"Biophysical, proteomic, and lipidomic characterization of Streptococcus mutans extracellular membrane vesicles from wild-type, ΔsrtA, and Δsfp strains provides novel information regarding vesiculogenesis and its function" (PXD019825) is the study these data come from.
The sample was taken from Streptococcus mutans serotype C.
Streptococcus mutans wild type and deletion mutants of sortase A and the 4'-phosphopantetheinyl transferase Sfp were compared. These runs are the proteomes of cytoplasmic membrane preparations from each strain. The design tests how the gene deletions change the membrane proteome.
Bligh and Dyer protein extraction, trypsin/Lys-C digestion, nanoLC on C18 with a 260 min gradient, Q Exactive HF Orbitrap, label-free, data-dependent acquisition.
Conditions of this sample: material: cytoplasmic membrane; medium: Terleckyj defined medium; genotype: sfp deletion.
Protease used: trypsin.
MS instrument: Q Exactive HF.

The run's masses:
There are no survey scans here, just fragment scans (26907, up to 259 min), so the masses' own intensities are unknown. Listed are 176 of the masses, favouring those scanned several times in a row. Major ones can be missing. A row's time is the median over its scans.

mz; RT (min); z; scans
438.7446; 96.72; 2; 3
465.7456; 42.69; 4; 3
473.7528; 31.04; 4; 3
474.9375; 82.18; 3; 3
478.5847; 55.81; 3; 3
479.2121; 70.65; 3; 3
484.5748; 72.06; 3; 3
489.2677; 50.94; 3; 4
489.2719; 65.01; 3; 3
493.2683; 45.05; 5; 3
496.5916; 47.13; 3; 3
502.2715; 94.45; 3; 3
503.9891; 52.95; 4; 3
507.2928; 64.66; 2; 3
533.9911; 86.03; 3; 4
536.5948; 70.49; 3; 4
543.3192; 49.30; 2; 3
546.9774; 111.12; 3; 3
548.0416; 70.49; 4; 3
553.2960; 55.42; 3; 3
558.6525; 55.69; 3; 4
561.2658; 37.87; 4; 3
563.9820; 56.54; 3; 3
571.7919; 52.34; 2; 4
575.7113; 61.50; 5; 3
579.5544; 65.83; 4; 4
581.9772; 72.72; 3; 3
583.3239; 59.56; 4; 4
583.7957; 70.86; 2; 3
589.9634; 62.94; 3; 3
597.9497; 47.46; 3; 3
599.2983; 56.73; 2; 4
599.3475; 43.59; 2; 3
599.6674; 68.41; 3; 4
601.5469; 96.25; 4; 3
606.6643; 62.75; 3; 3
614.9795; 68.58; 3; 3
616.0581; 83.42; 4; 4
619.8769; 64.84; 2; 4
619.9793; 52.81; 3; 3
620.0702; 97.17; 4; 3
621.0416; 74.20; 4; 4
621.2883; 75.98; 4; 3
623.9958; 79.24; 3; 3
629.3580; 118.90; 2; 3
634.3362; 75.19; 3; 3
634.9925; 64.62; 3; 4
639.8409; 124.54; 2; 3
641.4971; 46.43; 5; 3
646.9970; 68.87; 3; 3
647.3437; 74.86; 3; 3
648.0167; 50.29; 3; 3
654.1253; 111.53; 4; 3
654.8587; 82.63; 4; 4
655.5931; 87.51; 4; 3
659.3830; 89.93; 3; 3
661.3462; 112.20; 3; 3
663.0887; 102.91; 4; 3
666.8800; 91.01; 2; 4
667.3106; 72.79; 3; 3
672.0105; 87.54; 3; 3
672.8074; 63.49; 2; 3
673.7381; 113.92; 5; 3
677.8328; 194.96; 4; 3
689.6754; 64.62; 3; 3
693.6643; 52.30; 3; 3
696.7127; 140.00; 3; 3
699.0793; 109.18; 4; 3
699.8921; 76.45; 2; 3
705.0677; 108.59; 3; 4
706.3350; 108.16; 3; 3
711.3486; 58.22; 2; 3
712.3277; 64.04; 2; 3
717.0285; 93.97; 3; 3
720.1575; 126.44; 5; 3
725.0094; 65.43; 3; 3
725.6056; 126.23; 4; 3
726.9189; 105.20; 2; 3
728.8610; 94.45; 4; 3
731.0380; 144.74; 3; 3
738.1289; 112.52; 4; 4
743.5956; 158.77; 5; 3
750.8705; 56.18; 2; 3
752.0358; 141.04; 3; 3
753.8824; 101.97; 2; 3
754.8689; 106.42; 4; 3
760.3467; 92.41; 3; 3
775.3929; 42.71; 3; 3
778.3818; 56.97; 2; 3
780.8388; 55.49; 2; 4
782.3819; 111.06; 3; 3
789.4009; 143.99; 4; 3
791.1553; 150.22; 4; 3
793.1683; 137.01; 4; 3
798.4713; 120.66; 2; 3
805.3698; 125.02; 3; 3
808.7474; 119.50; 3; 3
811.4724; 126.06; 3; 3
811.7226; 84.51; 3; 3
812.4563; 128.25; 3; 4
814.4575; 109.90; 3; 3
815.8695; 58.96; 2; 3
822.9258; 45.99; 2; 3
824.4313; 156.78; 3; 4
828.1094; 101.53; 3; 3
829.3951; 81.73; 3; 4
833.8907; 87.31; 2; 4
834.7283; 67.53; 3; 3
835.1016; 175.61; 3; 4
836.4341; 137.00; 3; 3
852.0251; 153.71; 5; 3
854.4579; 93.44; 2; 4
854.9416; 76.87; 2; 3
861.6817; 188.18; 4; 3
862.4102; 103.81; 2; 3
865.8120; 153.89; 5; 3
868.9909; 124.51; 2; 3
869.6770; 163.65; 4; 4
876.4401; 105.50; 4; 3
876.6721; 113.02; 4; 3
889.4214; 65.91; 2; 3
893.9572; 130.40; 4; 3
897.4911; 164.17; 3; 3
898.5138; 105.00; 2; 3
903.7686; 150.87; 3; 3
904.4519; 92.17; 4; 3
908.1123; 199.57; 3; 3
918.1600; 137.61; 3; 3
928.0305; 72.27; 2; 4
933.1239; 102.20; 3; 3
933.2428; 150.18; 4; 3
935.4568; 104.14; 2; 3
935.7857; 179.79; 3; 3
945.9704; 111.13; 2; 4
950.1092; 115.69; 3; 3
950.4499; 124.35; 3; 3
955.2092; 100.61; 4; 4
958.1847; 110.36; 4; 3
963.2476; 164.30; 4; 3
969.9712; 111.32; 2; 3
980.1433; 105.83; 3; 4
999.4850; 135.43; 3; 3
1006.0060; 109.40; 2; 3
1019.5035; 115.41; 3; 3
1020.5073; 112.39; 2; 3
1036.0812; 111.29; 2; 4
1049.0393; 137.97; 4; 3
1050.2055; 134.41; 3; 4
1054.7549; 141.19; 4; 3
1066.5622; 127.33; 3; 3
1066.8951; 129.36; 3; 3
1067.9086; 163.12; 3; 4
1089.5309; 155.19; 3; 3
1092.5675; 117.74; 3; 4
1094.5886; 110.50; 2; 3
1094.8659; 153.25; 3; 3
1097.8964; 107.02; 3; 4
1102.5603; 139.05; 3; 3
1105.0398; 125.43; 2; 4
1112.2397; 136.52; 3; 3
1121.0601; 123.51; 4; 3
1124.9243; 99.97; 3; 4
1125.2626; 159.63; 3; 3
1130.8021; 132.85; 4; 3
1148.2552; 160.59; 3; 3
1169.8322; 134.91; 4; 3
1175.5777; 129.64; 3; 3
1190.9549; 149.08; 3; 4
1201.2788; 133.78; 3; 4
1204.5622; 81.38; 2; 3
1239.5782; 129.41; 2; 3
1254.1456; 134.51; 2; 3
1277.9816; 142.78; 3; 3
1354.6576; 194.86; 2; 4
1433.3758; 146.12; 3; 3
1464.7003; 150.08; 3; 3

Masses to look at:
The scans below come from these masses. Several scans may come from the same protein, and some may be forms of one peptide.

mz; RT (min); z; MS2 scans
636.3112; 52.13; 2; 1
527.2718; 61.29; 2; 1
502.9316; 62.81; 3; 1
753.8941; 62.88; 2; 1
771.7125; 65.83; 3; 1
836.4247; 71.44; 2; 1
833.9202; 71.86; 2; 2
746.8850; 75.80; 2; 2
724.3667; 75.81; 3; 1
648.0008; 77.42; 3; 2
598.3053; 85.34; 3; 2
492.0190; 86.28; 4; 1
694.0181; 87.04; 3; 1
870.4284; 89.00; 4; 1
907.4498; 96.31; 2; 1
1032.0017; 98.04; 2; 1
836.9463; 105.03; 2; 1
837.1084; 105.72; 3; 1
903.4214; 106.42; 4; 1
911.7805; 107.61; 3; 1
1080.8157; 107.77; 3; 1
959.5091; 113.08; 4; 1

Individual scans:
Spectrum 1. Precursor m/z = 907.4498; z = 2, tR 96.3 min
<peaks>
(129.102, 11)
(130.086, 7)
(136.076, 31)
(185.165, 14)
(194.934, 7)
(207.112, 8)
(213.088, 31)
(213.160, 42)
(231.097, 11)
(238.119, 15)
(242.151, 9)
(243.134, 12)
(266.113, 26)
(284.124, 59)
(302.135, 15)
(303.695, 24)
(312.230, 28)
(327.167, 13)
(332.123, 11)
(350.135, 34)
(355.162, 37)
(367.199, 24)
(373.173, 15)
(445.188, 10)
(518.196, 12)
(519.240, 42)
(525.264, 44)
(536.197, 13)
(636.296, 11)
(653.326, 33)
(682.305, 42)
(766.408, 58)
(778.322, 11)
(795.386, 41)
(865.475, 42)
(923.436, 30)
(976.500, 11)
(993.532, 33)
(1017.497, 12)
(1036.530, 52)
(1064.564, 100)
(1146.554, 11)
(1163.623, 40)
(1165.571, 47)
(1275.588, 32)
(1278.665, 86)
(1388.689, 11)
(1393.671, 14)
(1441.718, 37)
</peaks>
Possible peptides:
1. ETAAYDVAQVLQSAGYK, 99%
Source protein: CoA-binding protein (IGS65_006360, A0AAX1K0T3)
What each peak is: y1-H2O 129.102, y1-NH3 130.086, immonium Y 136.076, internal VL-CO 185.165, b2-H2O 213.088, internal VL 213.160, b2 231.097, internal LQ 242.151, b3-H2O 284.124, b3 302.135, internal AYD 350.135, b4-H2O 355.162, y3 367.199, b4 373.173, y5 525.264, y6-NH3 636.296, y6 653.326, y7 766.408, y8 865.475, y9-NH3 976.500, y9 993.532, y10 1064.564, y11 1163.623, y12 1278.665, y13 1441.718

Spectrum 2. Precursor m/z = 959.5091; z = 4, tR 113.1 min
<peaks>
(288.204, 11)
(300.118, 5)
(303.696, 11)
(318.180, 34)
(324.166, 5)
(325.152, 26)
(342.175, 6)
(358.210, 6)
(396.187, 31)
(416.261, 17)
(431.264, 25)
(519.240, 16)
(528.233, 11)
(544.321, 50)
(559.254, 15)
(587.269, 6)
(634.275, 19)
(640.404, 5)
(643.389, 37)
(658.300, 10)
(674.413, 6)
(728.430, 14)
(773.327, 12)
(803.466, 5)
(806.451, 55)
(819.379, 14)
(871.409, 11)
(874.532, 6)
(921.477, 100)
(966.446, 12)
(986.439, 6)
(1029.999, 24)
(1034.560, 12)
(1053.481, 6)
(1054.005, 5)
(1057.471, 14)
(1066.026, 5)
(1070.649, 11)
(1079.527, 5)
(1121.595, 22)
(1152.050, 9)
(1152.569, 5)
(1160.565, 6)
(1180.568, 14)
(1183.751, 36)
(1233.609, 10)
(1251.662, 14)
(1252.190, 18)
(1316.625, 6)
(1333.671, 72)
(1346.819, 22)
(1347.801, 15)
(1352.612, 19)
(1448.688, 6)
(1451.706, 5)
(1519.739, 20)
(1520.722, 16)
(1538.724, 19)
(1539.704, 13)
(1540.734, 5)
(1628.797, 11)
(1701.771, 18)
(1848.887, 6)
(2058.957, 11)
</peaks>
Possible peptides:
1. GLFLLTTKPVLYVANVDEDKVADPDSIDYVQQIR, 99%
Source protein: Ribosome-binding ATPase YchF (ychF, Q8DWN6)
What each peak is: y2 288.204, internal PDS 300.118, b3 318.180, y3 416.261, b4 431.264, internal PDSID 528.233, y4 544.321, y5 643.389, b7-H2O 728.430, y6 806.451, b8 874.532, y7 921.477, y8 1034.560, b10 1070.649, y9 1121.595, b11 1183.751, b23 2+ 1251.662, y11 1333.671, b12 1346.819, y12 1448.688, y13 1519.739

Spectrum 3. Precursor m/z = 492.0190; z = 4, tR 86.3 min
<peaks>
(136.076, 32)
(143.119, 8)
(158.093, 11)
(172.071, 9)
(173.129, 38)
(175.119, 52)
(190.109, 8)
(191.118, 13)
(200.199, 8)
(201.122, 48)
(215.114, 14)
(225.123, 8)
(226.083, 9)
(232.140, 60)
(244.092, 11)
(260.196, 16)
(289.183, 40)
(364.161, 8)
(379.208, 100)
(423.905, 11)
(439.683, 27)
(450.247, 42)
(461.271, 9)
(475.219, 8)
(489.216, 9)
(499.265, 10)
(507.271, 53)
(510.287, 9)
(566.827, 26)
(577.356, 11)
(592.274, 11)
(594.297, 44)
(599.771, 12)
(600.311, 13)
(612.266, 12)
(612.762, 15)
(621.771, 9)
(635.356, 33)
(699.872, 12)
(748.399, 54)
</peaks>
Possible peptides:
1. LQDIPEHIDIVDVFRR, 90%
Source protein: CoA-binding protein (IGS65_006360, A0AAX1K0T3)
What each peak is: y1-NH3 158.093, y1 175.119, b2-NH3 225.123, y4 2+ 289.183, internal PEH 364.161, y10 3+ 423.905, y3-NH3 461.271, y12 3+ 499.265, y8 2+ 510.287, y9 2+ 566.827, y4 577.356, internal PEHID 592.274, y10 2+ 635.356, y11 2+ 699.872, y12 2+ 748.399

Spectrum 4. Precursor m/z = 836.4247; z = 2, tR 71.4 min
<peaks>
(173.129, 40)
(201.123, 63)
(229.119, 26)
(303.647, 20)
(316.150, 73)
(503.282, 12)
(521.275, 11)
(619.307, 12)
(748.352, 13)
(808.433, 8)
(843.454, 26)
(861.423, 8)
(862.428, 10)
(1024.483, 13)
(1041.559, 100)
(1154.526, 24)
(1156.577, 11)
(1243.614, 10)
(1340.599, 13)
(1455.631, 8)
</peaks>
Possible peptides:
1. SLDLSDPTGPSVLQDK, 90%
Source protein: NADPH-dependent FMN reductase-like domain-containing protein (SMU_125, Q8DWD8)
What each peak is: a2 173.129, b2 201.123, internal LD 229.119, b3 316.150, y4 503.282, y8 843.454, y10 1041.559, y11 1156.577, y12 1243.614

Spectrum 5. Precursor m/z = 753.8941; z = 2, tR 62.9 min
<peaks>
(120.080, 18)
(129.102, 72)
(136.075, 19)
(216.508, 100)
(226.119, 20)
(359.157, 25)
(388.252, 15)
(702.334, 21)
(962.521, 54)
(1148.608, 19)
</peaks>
Possible peptides:
1. DKDSVAEFNILQK, 90%
Source protein: Ribosome-binding ATPase YchF (ychF, Q8DWN6)
What each peak is: immonium F 120.080, y1-H2O 129.102, b2-H2O 226.119, b3 359.157, y3 388.252, y8 962.521, y10 1148.608

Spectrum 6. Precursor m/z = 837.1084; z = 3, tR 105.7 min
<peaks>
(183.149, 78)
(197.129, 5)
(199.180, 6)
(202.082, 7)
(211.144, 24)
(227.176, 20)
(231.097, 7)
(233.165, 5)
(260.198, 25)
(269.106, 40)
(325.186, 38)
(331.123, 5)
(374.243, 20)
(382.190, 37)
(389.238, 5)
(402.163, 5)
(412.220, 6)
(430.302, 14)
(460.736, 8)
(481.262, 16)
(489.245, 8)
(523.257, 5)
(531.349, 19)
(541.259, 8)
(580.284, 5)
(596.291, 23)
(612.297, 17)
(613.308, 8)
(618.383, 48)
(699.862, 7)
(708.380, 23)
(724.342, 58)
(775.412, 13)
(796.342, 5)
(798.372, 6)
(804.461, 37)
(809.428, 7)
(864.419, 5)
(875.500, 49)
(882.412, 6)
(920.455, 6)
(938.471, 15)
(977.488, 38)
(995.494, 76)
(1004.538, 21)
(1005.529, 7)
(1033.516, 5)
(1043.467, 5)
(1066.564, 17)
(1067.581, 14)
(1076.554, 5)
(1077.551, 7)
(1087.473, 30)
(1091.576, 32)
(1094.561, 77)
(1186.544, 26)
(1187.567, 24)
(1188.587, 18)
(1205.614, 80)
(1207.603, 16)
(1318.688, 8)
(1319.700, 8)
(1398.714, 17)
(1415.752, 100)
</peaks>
Possible peptides:
1. MHLVDQLTGVPINSEAWSTGILK, 99%
Source protein: NADPH-dependent FMN reductase-like domain-containing protein (SMU_125, Q8DWD8)
What each peak is: internal PI-CO 183.149, internal VP 197.129, internal IL-CO 199.180, internal NS 202.082, internal PI 211.144, internal IL 227.176, y2 260.198, b2 269.106, internal PIN 325.186, internal NSE 331.123, b3 382.190, internal NSEA 402.163, internal PINS 412.220, y4 430.302, b8-H2O 2+ 460.736, b4 481.262, b9-H2O 2+ 489.245, y5 531.349, internal PINSE 541.259, b5 596.291, internal PINSEA 612.297, y6 618.383, y13-NH3 2+ 699.862, y13 2+ 708.380, b6 724.342, y7 804.461, y8 875.500, b8-H2O 920.455, b8 938.471, b9-H2O 977.488, b9 995.494, y9 1004.538, a10 1066.564, b10-H2O 1076.554, b10-NH3 1077.551, y10 1091.576, b10 1094.561, y11-NH3 1188.587, y11 1205.614, y12 1318.688, y12 M+1 1319.700, y13-NH3 1398.714, y13 1415.752

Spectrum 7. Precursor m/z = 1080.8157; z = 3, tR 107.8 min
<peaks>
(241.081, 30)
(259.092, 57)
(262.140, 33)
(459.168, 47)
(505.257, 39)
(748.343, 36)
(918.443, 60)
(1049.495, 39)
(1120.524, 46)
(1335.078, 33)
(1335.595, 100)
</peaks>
Possible peptides:
1. AEEEISELDDEDRAEFLEAMGLNESGVDK, 90%
Source protein: Ribosome-binding ATPase YchF (ychF, Q8DWN6)
What each peak is: internal EE-H2O 241.081, internal EE 259.092, y2 262.140, b4 459.168, y5 505.257, y7 748.343, y9 918.443, y10 1049.495, y11 1120.524, y24 2+ 1335.078

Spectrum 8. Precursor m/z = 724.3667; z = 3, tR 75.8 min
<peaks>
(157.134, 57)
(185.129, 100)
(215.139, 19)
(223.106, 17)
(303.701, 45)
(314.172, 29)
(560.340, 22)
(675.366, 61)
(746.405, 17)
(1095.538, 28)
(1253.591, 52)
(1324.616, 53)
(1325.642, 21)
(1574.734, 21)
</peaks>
Possible peptides:
1. IAEIGISYAGTSDFAN(deam)GLKDK, 90%
Source protein: DegV family protein (IGS65_005035, A0AAX1JZH6)
What each peak is: a2 157.134, b2 185.129, b3 314.172, y5 560.340, y6 675.366, y7 746.405, y10 1095.538, y12 1253.591, y15 1574.734

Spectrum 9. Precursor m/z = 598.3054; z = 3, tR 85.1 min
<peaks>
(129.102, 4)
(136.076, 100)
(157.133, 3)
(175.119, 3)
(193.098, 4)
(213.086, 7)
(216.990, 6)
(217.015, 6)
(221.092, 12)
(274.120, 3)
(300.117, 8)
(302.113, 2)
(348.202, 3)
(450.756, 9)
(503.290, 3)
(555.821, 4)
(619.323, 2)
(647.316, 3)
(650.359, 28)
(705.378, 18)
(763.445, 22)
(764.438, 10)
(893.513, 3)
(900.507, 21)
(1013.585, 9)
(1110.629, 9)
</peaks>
Possible peptides:
1. YGYPDSPLHIFINTR, 99%
Source protein: Glycerol dehydrogenase (IGS65_001785, A0AAX1K409)
What each peak is: immonium Y 136.076, y1 175.119, a2 193.098, internal PD 213.086, b2 221.092, internal PDS 300.117, internal PLH 348.202, y7 2+ 450.756, y4 503.290, y9 2+ 555.821, internal PDSPLH 647.316, y5 650.359, y12 2+ 705.378, y6 763.445, y7 900.507, y8 1013.585, y9 1110.629

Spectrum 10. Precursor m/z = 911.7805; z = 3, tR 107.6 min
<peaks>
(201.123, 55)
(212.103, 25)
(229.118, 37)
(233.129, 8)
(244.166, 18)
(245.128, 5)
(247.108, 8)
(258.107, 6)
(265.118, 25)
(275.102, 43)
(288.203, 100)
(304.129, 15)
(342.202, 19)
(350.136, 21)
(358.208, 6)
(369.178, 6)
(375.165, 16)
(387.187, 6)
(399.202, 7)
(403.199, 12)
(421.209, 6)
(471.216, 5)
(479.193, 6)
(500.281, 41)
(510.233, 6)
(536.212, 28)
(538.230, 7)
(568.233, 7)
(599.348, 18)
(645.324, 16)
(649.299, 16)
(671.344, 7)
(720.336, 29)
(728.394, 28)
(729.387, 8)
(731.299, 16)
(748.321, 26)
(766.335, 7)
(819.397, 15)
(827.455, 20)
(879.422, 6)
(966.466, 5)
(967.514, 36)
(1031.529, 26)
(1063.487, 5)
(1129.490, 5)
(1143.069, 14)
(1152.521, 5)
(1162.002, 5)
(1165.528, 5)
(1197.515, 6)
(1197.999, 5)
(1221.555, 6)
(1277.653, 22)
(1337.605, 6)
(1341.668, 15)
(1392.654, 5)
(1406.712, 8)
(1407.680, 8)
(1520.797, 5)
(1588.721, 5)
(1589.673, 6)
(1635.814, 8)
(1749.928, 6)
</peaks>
Possible peptides:
1. AGAEAANYPFATIDPNVGM(ox)VEVPDIR, 90%
Source protein: Ribosome-binding ATPase YchF (ychF, Q8DWN6)
What each peak is: internal GAE 258.107, y2 288.203, internal VGM(ox) 304.129, internal NYP 375.165, internal VGM(ox)V 403.199, b6 471.216, y4 500.281, b7-NH3 568.233, y5 599.348, internal PFATID 645.324, y12 2+ 671.344, y13-NH3 2+ 720.336, y6 728.394, b8-NH3 731.299, b8 748.321, y7 827.455, y9-CH4SO 967.514, y9 1031.529, b11 1063.487, y12 1341.668, b14 1392.654
Probably mixed in: DIIADSIEAAM(ox)GGHNADAFVAIGGC(cam)DK/3 at m/z 912.09, with b2 229.118, b3 342.202, y4 479.193, y5 536.212, y6 649.299, y8 819.397, y9 966.466, y13 1337.605, y16 1588.721

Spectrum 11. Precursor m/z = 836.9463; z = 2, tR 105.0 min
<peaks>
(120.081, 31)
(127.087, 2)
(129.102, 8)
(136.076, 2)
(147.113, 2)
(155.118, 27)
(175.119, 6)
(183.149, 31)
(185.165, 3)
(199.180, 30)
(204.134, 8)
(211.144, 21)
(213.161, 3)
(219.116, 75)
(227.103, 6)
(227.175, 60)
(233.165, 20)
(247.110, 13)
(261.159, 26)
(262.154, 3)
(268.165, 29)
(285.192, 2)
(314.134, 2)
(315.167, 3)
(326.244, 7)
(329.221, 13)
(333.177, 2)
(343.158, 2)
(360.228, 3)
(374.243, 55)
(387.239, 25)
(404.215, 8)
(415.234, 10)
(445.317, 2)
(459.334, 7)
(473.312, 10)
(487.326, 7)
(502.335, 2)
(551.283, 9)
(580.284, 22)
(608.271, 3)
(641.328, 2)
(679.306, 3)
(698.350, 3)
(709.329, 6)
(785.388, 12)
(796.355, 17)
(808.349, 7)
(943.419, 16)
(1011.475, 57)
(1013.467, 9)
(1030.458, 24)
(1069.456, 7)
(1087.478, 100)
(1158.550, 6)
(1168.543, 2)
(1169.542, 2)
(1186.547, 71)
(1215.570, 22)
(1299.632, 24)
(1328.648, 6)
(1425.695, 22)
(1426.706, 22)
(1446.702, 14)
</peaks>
Possible peptides:
1. ILFIVGSFSEGSFNR, 90%
Source protein: NADPH-dependent FMN reductase-like domain-containing protein (SMU_125, Q8DWD8)
What each peak is: immonium F 120.081, y1 175.119, internal IV-CO 185.165, a2 199.180, internal IV 213.161, b2 227.175, internal LF-CO 233.165, internal LF 261.159, internal FIV 360.228, b3 374.243, a4 459.334, internal LFIV 473.312, b4 487.326, y5 580.284, y6 709.329, y7 796.355, y8 943.419, y9 1030.458, y10 1087.478, y11-H2O 1168.543, y11-H2O M+1 1169.542, y11 1186.547, y12 1299.632, y13 1446.702

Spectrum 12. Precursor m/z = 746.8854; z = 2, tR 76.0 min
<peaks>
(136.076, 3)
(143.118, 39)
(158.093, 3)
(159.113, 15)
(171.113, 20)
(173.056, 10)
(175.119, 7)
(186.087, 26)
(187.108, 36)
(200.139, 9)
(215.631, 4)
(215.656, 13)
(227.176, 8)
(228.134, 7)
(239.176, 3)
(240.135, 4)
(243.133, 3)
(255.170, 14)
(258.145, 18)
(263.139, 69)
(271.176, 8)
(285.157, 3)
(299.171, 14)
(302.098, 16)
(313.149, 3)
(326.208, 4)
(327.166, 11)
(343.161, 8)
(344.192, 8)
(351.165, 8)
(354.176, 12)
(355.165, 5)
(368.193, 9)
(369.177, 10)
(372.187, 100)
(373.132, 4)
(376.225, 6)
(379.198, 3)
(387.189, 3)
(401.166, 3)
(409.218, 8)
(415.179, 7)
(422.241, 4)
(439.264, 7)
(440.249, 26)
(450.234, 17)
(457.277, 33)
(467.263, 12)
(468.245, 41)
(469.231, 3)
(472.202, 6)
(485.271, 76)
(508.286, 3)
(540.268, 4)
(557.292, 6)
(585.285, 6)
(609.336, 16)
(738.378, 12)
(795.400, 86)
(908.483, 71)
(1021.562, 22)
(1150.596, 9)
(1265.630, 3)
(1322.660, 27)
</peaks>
Possible peptides:
1. AVGDEILGETVYAR, 99%
Source protein: CoA-binding protein (IGS65_006360, A0AAX1K0T3)
What each peak is: immonium Y 136.076, a2 143.118, y1-NH3 158.093, b2 171.113, y1 175.119, a3 200.139, b3 228.134, internal GDE 302.098, b4 343.161, internal GETV 387.189, internal VGDE 401.166, y3 409.218, internal GDEI 415.179, b5 472.202, y4 508.286, a6 557.292, b6 585.285, y5 609.336, y6 738.378, y7 795.400, y8 908.483, y9 1021.562, y10 1150.596, y11 1265.630, y12 1322.660

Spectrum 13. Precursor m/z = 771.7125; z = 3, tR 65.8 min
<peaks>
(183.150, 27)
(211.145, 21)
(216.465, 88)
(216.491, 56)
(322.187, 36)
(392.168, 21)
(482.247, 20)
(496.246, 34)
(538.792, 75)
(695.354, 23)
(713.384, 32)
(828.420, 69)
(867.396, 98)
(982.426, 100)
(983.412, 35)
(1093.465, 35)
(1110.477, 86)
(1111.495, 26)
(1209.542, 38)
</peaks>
Possible peptides:
1. LREEGKDYIVQDGDIMEFR, 99%
Source protein: Ribosome-binding ATPase YchF (ychF, Q8DWN6)
What each peak is: y2 322.187, b8 2+ 496.246, y5 695.354, b6 713.384, b7 828.420, y7 867.396, y8 982.426, y9-NH3 1093.465, y9 1110.477, y10 1209.542

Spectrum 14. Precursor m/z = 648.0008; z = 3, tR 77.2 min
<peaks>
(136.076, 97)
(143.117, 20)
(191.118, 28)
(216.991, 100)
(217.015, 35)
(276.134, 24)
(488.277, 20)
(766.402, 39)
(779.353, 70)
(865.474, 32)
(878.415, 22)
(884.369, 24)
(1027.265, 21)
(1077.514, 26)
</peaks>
Possible peptides:
1. KETAAYDVAQVLQSAGYK, 60%
Source protein: CoA-binding protein (IGS65_006360, A0AAX1K0T3), if the peptide is right
What each peak is: immonium Y 136.076, y7 766.402, b7 779.353, y8 865.474, b8 878.415, b10 1077.514

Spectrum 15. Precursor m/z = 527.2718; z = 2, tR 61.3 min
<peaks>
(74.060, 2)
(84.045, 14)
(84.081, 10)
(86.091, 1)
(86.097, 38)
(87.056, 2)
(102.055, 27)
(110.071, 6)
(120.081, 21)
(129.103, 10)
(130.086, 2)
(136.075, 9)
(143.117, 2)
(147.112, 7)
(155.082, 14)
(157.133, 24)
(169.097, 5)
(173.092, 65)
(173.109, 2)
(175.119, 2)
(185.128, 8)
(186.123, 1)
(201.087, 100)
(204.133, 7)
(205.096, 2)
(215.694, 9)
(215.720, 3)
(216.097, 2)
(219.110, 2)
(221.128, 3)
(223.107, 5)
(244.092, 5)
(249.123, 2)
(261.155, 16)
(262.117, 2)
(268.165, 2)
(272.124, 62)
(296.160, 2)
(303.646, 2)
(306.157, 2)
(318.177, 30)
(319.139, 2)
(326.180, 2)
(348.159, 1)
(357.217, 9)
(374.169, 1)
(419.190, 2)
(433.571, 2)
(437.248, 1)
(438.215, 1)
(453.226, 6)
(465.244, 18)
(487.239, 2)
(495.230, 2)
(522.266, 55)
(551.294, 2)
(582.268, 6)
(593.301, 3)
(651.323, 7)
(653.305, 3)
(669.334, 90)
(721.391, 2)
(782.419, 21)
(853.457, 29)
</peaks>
Possible peptides:
1. AEAIFGFGGGK, 99%
Source protein: Glycerol dehydrogenase (IGS65_001785, A0AAX1K409)
What each peak is: immonium E-H2O 84.045, immonium K-NH3 84.081, immonium L/I 86.097, immonium E 102.055, immonium F 120.081, y1-H2O 129.103, y1-NH3 130.086, y1 147.112, internal AI-CO 157.133, a2 173.092, internal AI 185.128, y2-H2O 186.123, b2 201.087, y2 204.133, internal FG 205.096, y3 261.155, internal GFG 262.117, b3 272.124, y4 318.177, internal GFGG 319.139, y5 465.244, y6 522.266, y7 669.334, y8 782.419, y9 853.457
Probably mixed in: ISVHINDTHPAVAPAEFMR/4 at m/z 527.02, with y1 175.119, y2 306.157, b4 437.248, y3 453.226, y4 582.268, y5 653.305

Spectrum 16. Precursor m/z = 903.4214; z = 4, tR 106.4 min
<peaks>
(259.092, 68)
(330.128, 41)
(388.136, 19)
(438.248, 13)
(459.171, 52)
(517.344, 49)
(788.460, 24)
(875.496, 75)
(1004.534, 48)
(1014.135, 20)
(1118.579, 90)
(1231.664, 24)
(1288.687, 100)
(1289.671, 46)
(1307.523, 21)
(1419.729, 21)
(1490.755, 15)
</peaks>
Compared with scan 7, this peptide measures about 370.23 Da heavier. The peaks in common include scan 7's b4. Shifted by that mass: scan 7's y5 to 875.496 (y8 here), y7 to 1118.579 (y10 here), y9 to 1288.687 (y12 here), y10 to 1419.729 (y13 here), y11 to 1490.755 (y14 here).
Possible peptides:
1. AEEEISELDDEDRAEFLEAMGLNESGVDKLTR, 90%
Source protein: Ribosome-binding ATPase YchF (ychF, Q8DWN6)
What each peak is: internal EE 259.092, b3 330.128, internal EEE 388.136, y8 2+ 438.248, b4 459.171, y4 517.344, y7 788.460, y8 875.496, y9 1004.534, y10 1118.579, y11 1231.664, y12 1288.687, y13 1419.729, y14 1490.755

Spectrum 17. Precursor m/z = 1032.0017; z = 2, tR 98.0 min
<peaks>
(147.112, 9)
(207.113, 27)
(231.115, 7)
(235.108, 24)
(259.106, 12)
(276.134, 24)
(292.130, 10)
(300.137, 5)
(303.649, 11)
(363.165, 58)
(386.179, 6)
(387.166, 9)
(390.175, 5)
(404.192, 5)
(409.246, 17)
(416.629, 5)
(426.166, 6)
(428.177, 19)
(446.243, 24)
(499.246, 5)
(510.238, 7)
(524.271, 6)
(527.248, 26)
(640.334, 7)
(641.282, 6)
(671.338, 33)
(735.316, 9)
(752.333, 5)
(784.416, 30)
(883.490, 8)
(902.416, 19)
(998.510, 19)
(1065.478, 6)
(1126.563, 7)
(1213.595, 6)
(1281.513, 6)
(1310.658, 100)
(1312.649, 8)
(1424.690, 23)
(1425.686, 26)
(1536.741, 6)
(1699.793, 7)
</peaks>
Possible peptides:
1. AYQFQNPSQDVIFDYVK via the M+1 peak, 99%
Source protein: CoA-binding protein (IGS65_006360, A0AAX1K0T3)
What each peak is: y1 147.112, a2 207.113, b2 235.108, internal QF 276.134, internal YQ 292.130, b3 363.165, internal FQN 390.175, internal QFQ 404.192, y3 409.246, internal FDY 426.166, internal PSQD 428.177, b4 510.238, y4 524.271, y5 671.338, b6-NH3 735.316, b6 752.333, y6 784.416, y7 883.490, y8 998.510, y9 1126.563, y10 1213.595, y11 1310.658, y12 1424.690, y12 M+1 1425.686

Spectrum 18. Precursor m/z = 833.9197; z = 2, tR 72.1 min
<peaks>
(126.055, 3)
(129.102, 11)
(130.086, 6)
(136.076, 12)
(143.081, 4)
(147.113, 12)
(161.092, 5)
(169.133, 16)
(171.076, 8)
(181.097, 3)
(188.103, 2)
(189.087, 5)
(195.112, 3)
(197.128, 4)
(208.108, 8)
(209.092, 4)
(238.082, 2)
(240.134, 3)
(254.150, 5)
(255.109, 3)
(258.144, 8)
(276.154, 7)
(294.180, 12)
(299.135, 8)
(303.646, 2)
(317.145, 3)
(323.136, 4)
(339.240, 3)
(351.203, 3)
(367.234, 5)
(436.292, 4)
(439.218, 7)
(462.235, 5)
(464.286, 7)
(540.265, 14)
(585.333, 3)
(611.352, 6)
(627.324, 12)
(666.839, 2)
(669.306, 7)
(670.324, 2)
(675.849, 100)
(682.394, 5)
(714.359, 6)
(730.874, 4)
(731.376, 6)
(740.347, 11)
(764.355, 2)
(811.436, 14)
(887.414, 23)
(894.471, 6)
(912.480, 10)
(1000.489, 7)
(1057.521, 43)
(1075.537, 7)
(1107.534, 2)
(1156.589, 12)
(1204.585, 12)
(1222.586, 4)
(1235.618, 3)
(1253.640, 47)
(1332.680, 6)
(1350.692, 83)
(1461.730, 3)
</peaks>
Possible peptides:
1. TSQPPVGLFAETYEK, 99%
Source protein: DegV family protein (IGS65_005035, A0AAX1JZH6)
What each peak is: y1-H2O 129.102, y1-NH3 130.086, immonium Y 136.076, y1 147.113, a2 161.092, internal PV-CO 169.133, b2-H2O 171.076, b2 189.087, internal PP 195.112, internal PV 197.128, internal PVG 254.150, y2-H2O 258.144, y2 276.154, internal PPV 294.180, b3-H2O 299.135, b3 317.145, internal PPVG 351.203, internal PVGL 367.234, y3 439.218, internal PPVGL 464.286, y4 540.265, internal PPVGLF 611.352, y11 2+ 627.324, y12-H2O 2+ 666.839, y5 669.306, y12 2+ 675.849, y13-H2O 2+ 730.874, y13-H2O 2+ M+1 731.376, y6 740.347, y7 887.414, y8 1000.489, y9 1057.521, y10 1156.589, y11-H2O 1235.618, y11 1253.640, y12-H2O 1332.680, y12 1350.692, y13-NH3 1461.730

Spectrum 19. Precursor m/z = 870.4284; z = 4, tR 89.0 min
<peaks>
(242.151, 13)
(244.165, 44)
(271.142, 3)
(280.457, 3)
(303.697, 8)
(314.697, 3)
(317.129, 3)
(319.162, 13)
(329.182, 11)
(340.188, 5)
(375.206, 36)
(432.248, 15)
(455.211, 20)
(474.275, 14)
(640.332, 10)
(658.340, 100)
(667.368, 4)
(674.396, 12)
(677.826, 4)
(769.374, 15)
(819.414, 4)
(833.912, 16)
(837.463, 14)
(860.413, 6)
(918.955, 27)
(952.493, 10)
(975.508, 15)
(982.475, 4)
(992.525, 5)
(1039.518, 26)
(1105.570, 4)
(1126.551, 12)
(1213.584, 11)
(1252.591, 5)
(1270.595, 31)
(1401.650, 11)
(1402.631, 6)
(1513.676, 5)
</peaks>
Possible peptides: no confident match

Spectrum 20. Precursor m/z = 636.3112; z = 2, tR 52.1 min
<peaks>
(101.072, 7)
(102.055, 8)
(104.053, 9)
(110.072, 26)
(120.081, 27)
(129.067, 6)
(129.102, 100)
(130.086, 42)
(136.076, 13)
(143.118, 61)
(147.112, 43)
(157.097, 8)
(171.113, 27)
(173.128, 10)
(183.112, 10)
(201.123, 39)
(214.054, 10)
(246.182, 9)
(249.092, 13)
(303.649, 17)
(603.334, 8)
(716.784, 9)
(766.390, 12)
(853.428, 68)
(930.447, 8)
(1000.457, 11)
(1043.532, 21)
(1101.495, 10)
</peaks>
Possible peptides:
1. AVTM(ox)SYDDLIK, 99%
Source protein: Ribosome-binding ATPase YchF (ychF, Q8DWN6)
What each peak is: immonium M 104.053, y1-H2O 129.102, y1-NH3 130.086, immonium Y 136.076, a2 143.118, y1 147.112, b2 171.113, internal VT-CO 173.128, internal VT-H2O 183.112, internal VT 201.123, internal TM(ox) 249.092, y5 603.334, y6 766.390, y7 853.428, y8 1000.457, y9 1101.495

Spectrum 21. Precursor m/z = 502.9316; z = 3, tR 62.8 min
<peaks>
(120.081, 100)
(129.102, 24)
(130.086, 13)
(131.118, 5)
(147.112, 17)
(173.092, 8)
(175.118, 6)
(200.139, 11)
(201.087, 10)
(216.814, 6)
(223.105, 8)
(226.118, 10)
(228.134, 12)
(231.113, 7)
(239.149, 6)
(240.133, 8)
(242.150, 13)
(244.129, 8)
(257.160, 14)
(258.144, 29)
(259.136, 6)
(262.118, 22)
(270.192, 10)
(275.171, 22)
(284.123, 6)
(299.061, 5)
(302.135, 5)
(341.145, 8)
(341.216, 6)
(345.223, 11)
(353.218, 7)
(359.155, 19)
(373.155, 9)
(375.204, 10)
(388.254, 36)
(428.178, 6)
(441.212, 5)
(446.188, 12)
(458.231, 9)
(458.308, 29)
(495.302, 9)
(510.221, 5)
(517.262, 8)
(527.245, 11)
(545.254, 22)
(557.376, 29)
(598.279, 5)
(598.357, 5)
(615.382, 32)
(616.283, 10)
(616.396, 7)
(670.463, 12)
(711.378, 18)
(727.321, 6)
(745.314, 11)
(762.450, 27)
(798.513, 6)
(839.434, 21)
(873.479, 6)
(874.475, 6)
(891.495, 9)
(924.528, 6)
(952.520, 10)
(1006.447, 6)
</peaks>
Possible peptides:
1. DKDSVAEFNILQK, 99%
Source protein: Ribosome-binding ATPase YchF (ychF, Q8DWN6)
What each peak is: immonium F 120.081, y1-H2O 129.102, y1-NH3 130.086, y1 147.112, internal AE-CO 173.092, internal NI-CO 200.139, internal AE 201.087, b2-H2O 226.118, internal NI 228.134, internal LQ 242.150, b2 244.129, y2-H2O 257.160, y2-NH3 258.144, internal FN 262.118, y2 275.171, internal DSV-H2O 284.123, internal DSV 302.135, b3-H2O 341.145, internal NIL 341.216, b3 359.155, internal FNI 375.204, y3 388.254, b4-H2O 428.178, b4 446.188, a5 517.262, b5-H2O 527.245, b5 545.254, b6-H2O 598.279, y5-NH3 598.357, y5 615.382, b7-H2O 727.321, y6 762.450, y7-H2O 873.479, y7-H2O M+1 874.475, y7 891.495, b9 1006.447
Probably mixed in: RLPQTDQLVLLGR/3 at m/z 503.64, with y1 175.118, b2 270.192, y3 345.223, y4 458.308, b4 495.302, y5 557.376, y6 670.463, b6 711.378, y7 798.513, b7 839.434, b8 952.520

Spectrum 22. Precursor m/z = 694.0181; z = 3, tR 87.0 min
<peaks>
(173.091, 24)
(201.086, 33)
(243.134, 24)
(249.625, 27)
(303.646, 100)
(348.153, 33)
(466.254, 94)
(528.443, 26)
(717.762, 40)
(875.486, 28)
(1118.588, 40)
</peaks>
Possible peptides:
1. AEFLEAMGLNESGVDKLTR, 60%
Source protein: Ribosome-binding ATPase YchF (ychF, Q8DWN6), if the peptide is right
What each peak is: a2 173.091, b2 201.086, b3 348.153, y8 875.486, y10 1118.588

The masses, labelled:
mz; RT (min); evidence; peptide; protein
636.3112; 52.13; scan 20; AVTM(ox)SYDDLIK; ychF
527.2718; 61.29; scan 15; AEAIFGFGGGK; Glycerol dehydrogenase (A0AAX1K409)
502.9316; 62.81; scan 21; DKDSVAEFNILQK; ychF
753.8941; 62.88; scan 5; DKDSVAEFNILQK; ychF
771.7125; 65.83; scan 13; LREEGKDYIVQDGDIMEFR; ychF
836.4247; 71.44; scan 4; SLDLSDPTGPSVLQDK; NADPH-dependent FMN reductase-like domain-containing protein (Q8DWD8)
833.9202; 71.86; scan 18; TSQPPVGLFAETYEK; DegV family protein (A0AAX1JZH6)
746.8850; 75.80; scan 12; AVGDEILGETVYAR; CoA-binding protein (A0AAX1K0T3)
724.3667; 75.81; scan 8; IAEIGISYAGTSDFAN(deam)GLKDK; DegV family protein (A0AAX1JZH6)
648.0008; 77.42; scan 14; KETAAYDVAQVLQSAGYK (uncertain); CoA-binding protein (A0AAX1K0T3), if the peptide is right
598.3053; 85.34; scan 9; YGYPDSPLHIFINTR; Glycerol dehydrogenase (A0AAX1K409)
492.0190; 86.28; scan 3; LQDIPEHIDIVDVFRR; CoA-binding protein (A0AAX1K0T3)
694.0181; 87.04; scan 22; AEFLEAMGLNESGVDKLTR (uncertain); ychF, if the peptide is right
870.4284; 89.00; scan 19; unassigned; -
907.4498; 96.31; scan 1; ETAAYDVAQVLQSAGYK; CoA-binding protein (A0AAX1K0T3)
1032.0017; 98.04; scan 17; AYQFQNPSQDVIFDYVK via the M+1 peak; CoA-binding protein (A0AAX1K0T3)
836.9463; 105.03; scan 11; ILFIVGSFSEGSFNR; NADPH-dependent FMN reductase-like domain-containing protein (Q8DWD8)
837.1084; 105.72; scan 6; MHLVDQLTGVPINSEAWSTGILK; NADPH-dependent FMN reductase-like domain-containing protein (Q8DWD8)
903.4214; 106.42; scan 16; AEEEISELDDEDRAEFLEAMGLNESGVDKLTR; ychF
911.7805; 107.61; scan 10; AGAEAANYPFATIDPNVGM(ox)VEVPDIR; ychF
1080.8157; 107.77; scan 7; AEEEISELDDEDRAEFLEAMGLNESGVDK; ychF
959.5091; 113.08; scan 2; GLFLLTTKPVLYVANVDEDKVADPDSIDYVQQIR; ychF

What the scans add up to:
- Scans 1, 3, 12 and 17: 4 peptides of CoA-binding protein (IGS65_006360, A0AAX1K0T3). These scans cover residues 2-18, 33-49 and 57-86 of its 142 residues. Scan 14 may belong here too.
- Scans 2, 5, 7, 10, 13, 16, 20 and 21: 7 peptides of Ribosome-binding ATPase YchF (ychF, Q8DWN6). These scans cover residues 25-50, 160-172, 198-231, 248-279, 327-337 and 350-368 of its 371 residues. Scan 22 may belong here too.
- Scans 4, 6 and 11: 3 peptides of NADPH-dependent FMN reductase-like domain-containing protein (SMU_125, Q8DWD8). These scans cover residues 5-19, 96-111 and 140-162 of its 184 residues.
- Scans 8 and 18: 2 peptides of DegV family protein (IGS65_005035, A0AAX1JZH6). These scans cover residues 62-76 and 225-245 of its 279 residues.
- Scans 9 and 15: 2 peptides of Glycerol dehydrogenase (IGS65_001785, A0AAX1K409). These scans cover residues 85-95 and 140-154 of its 363 residues.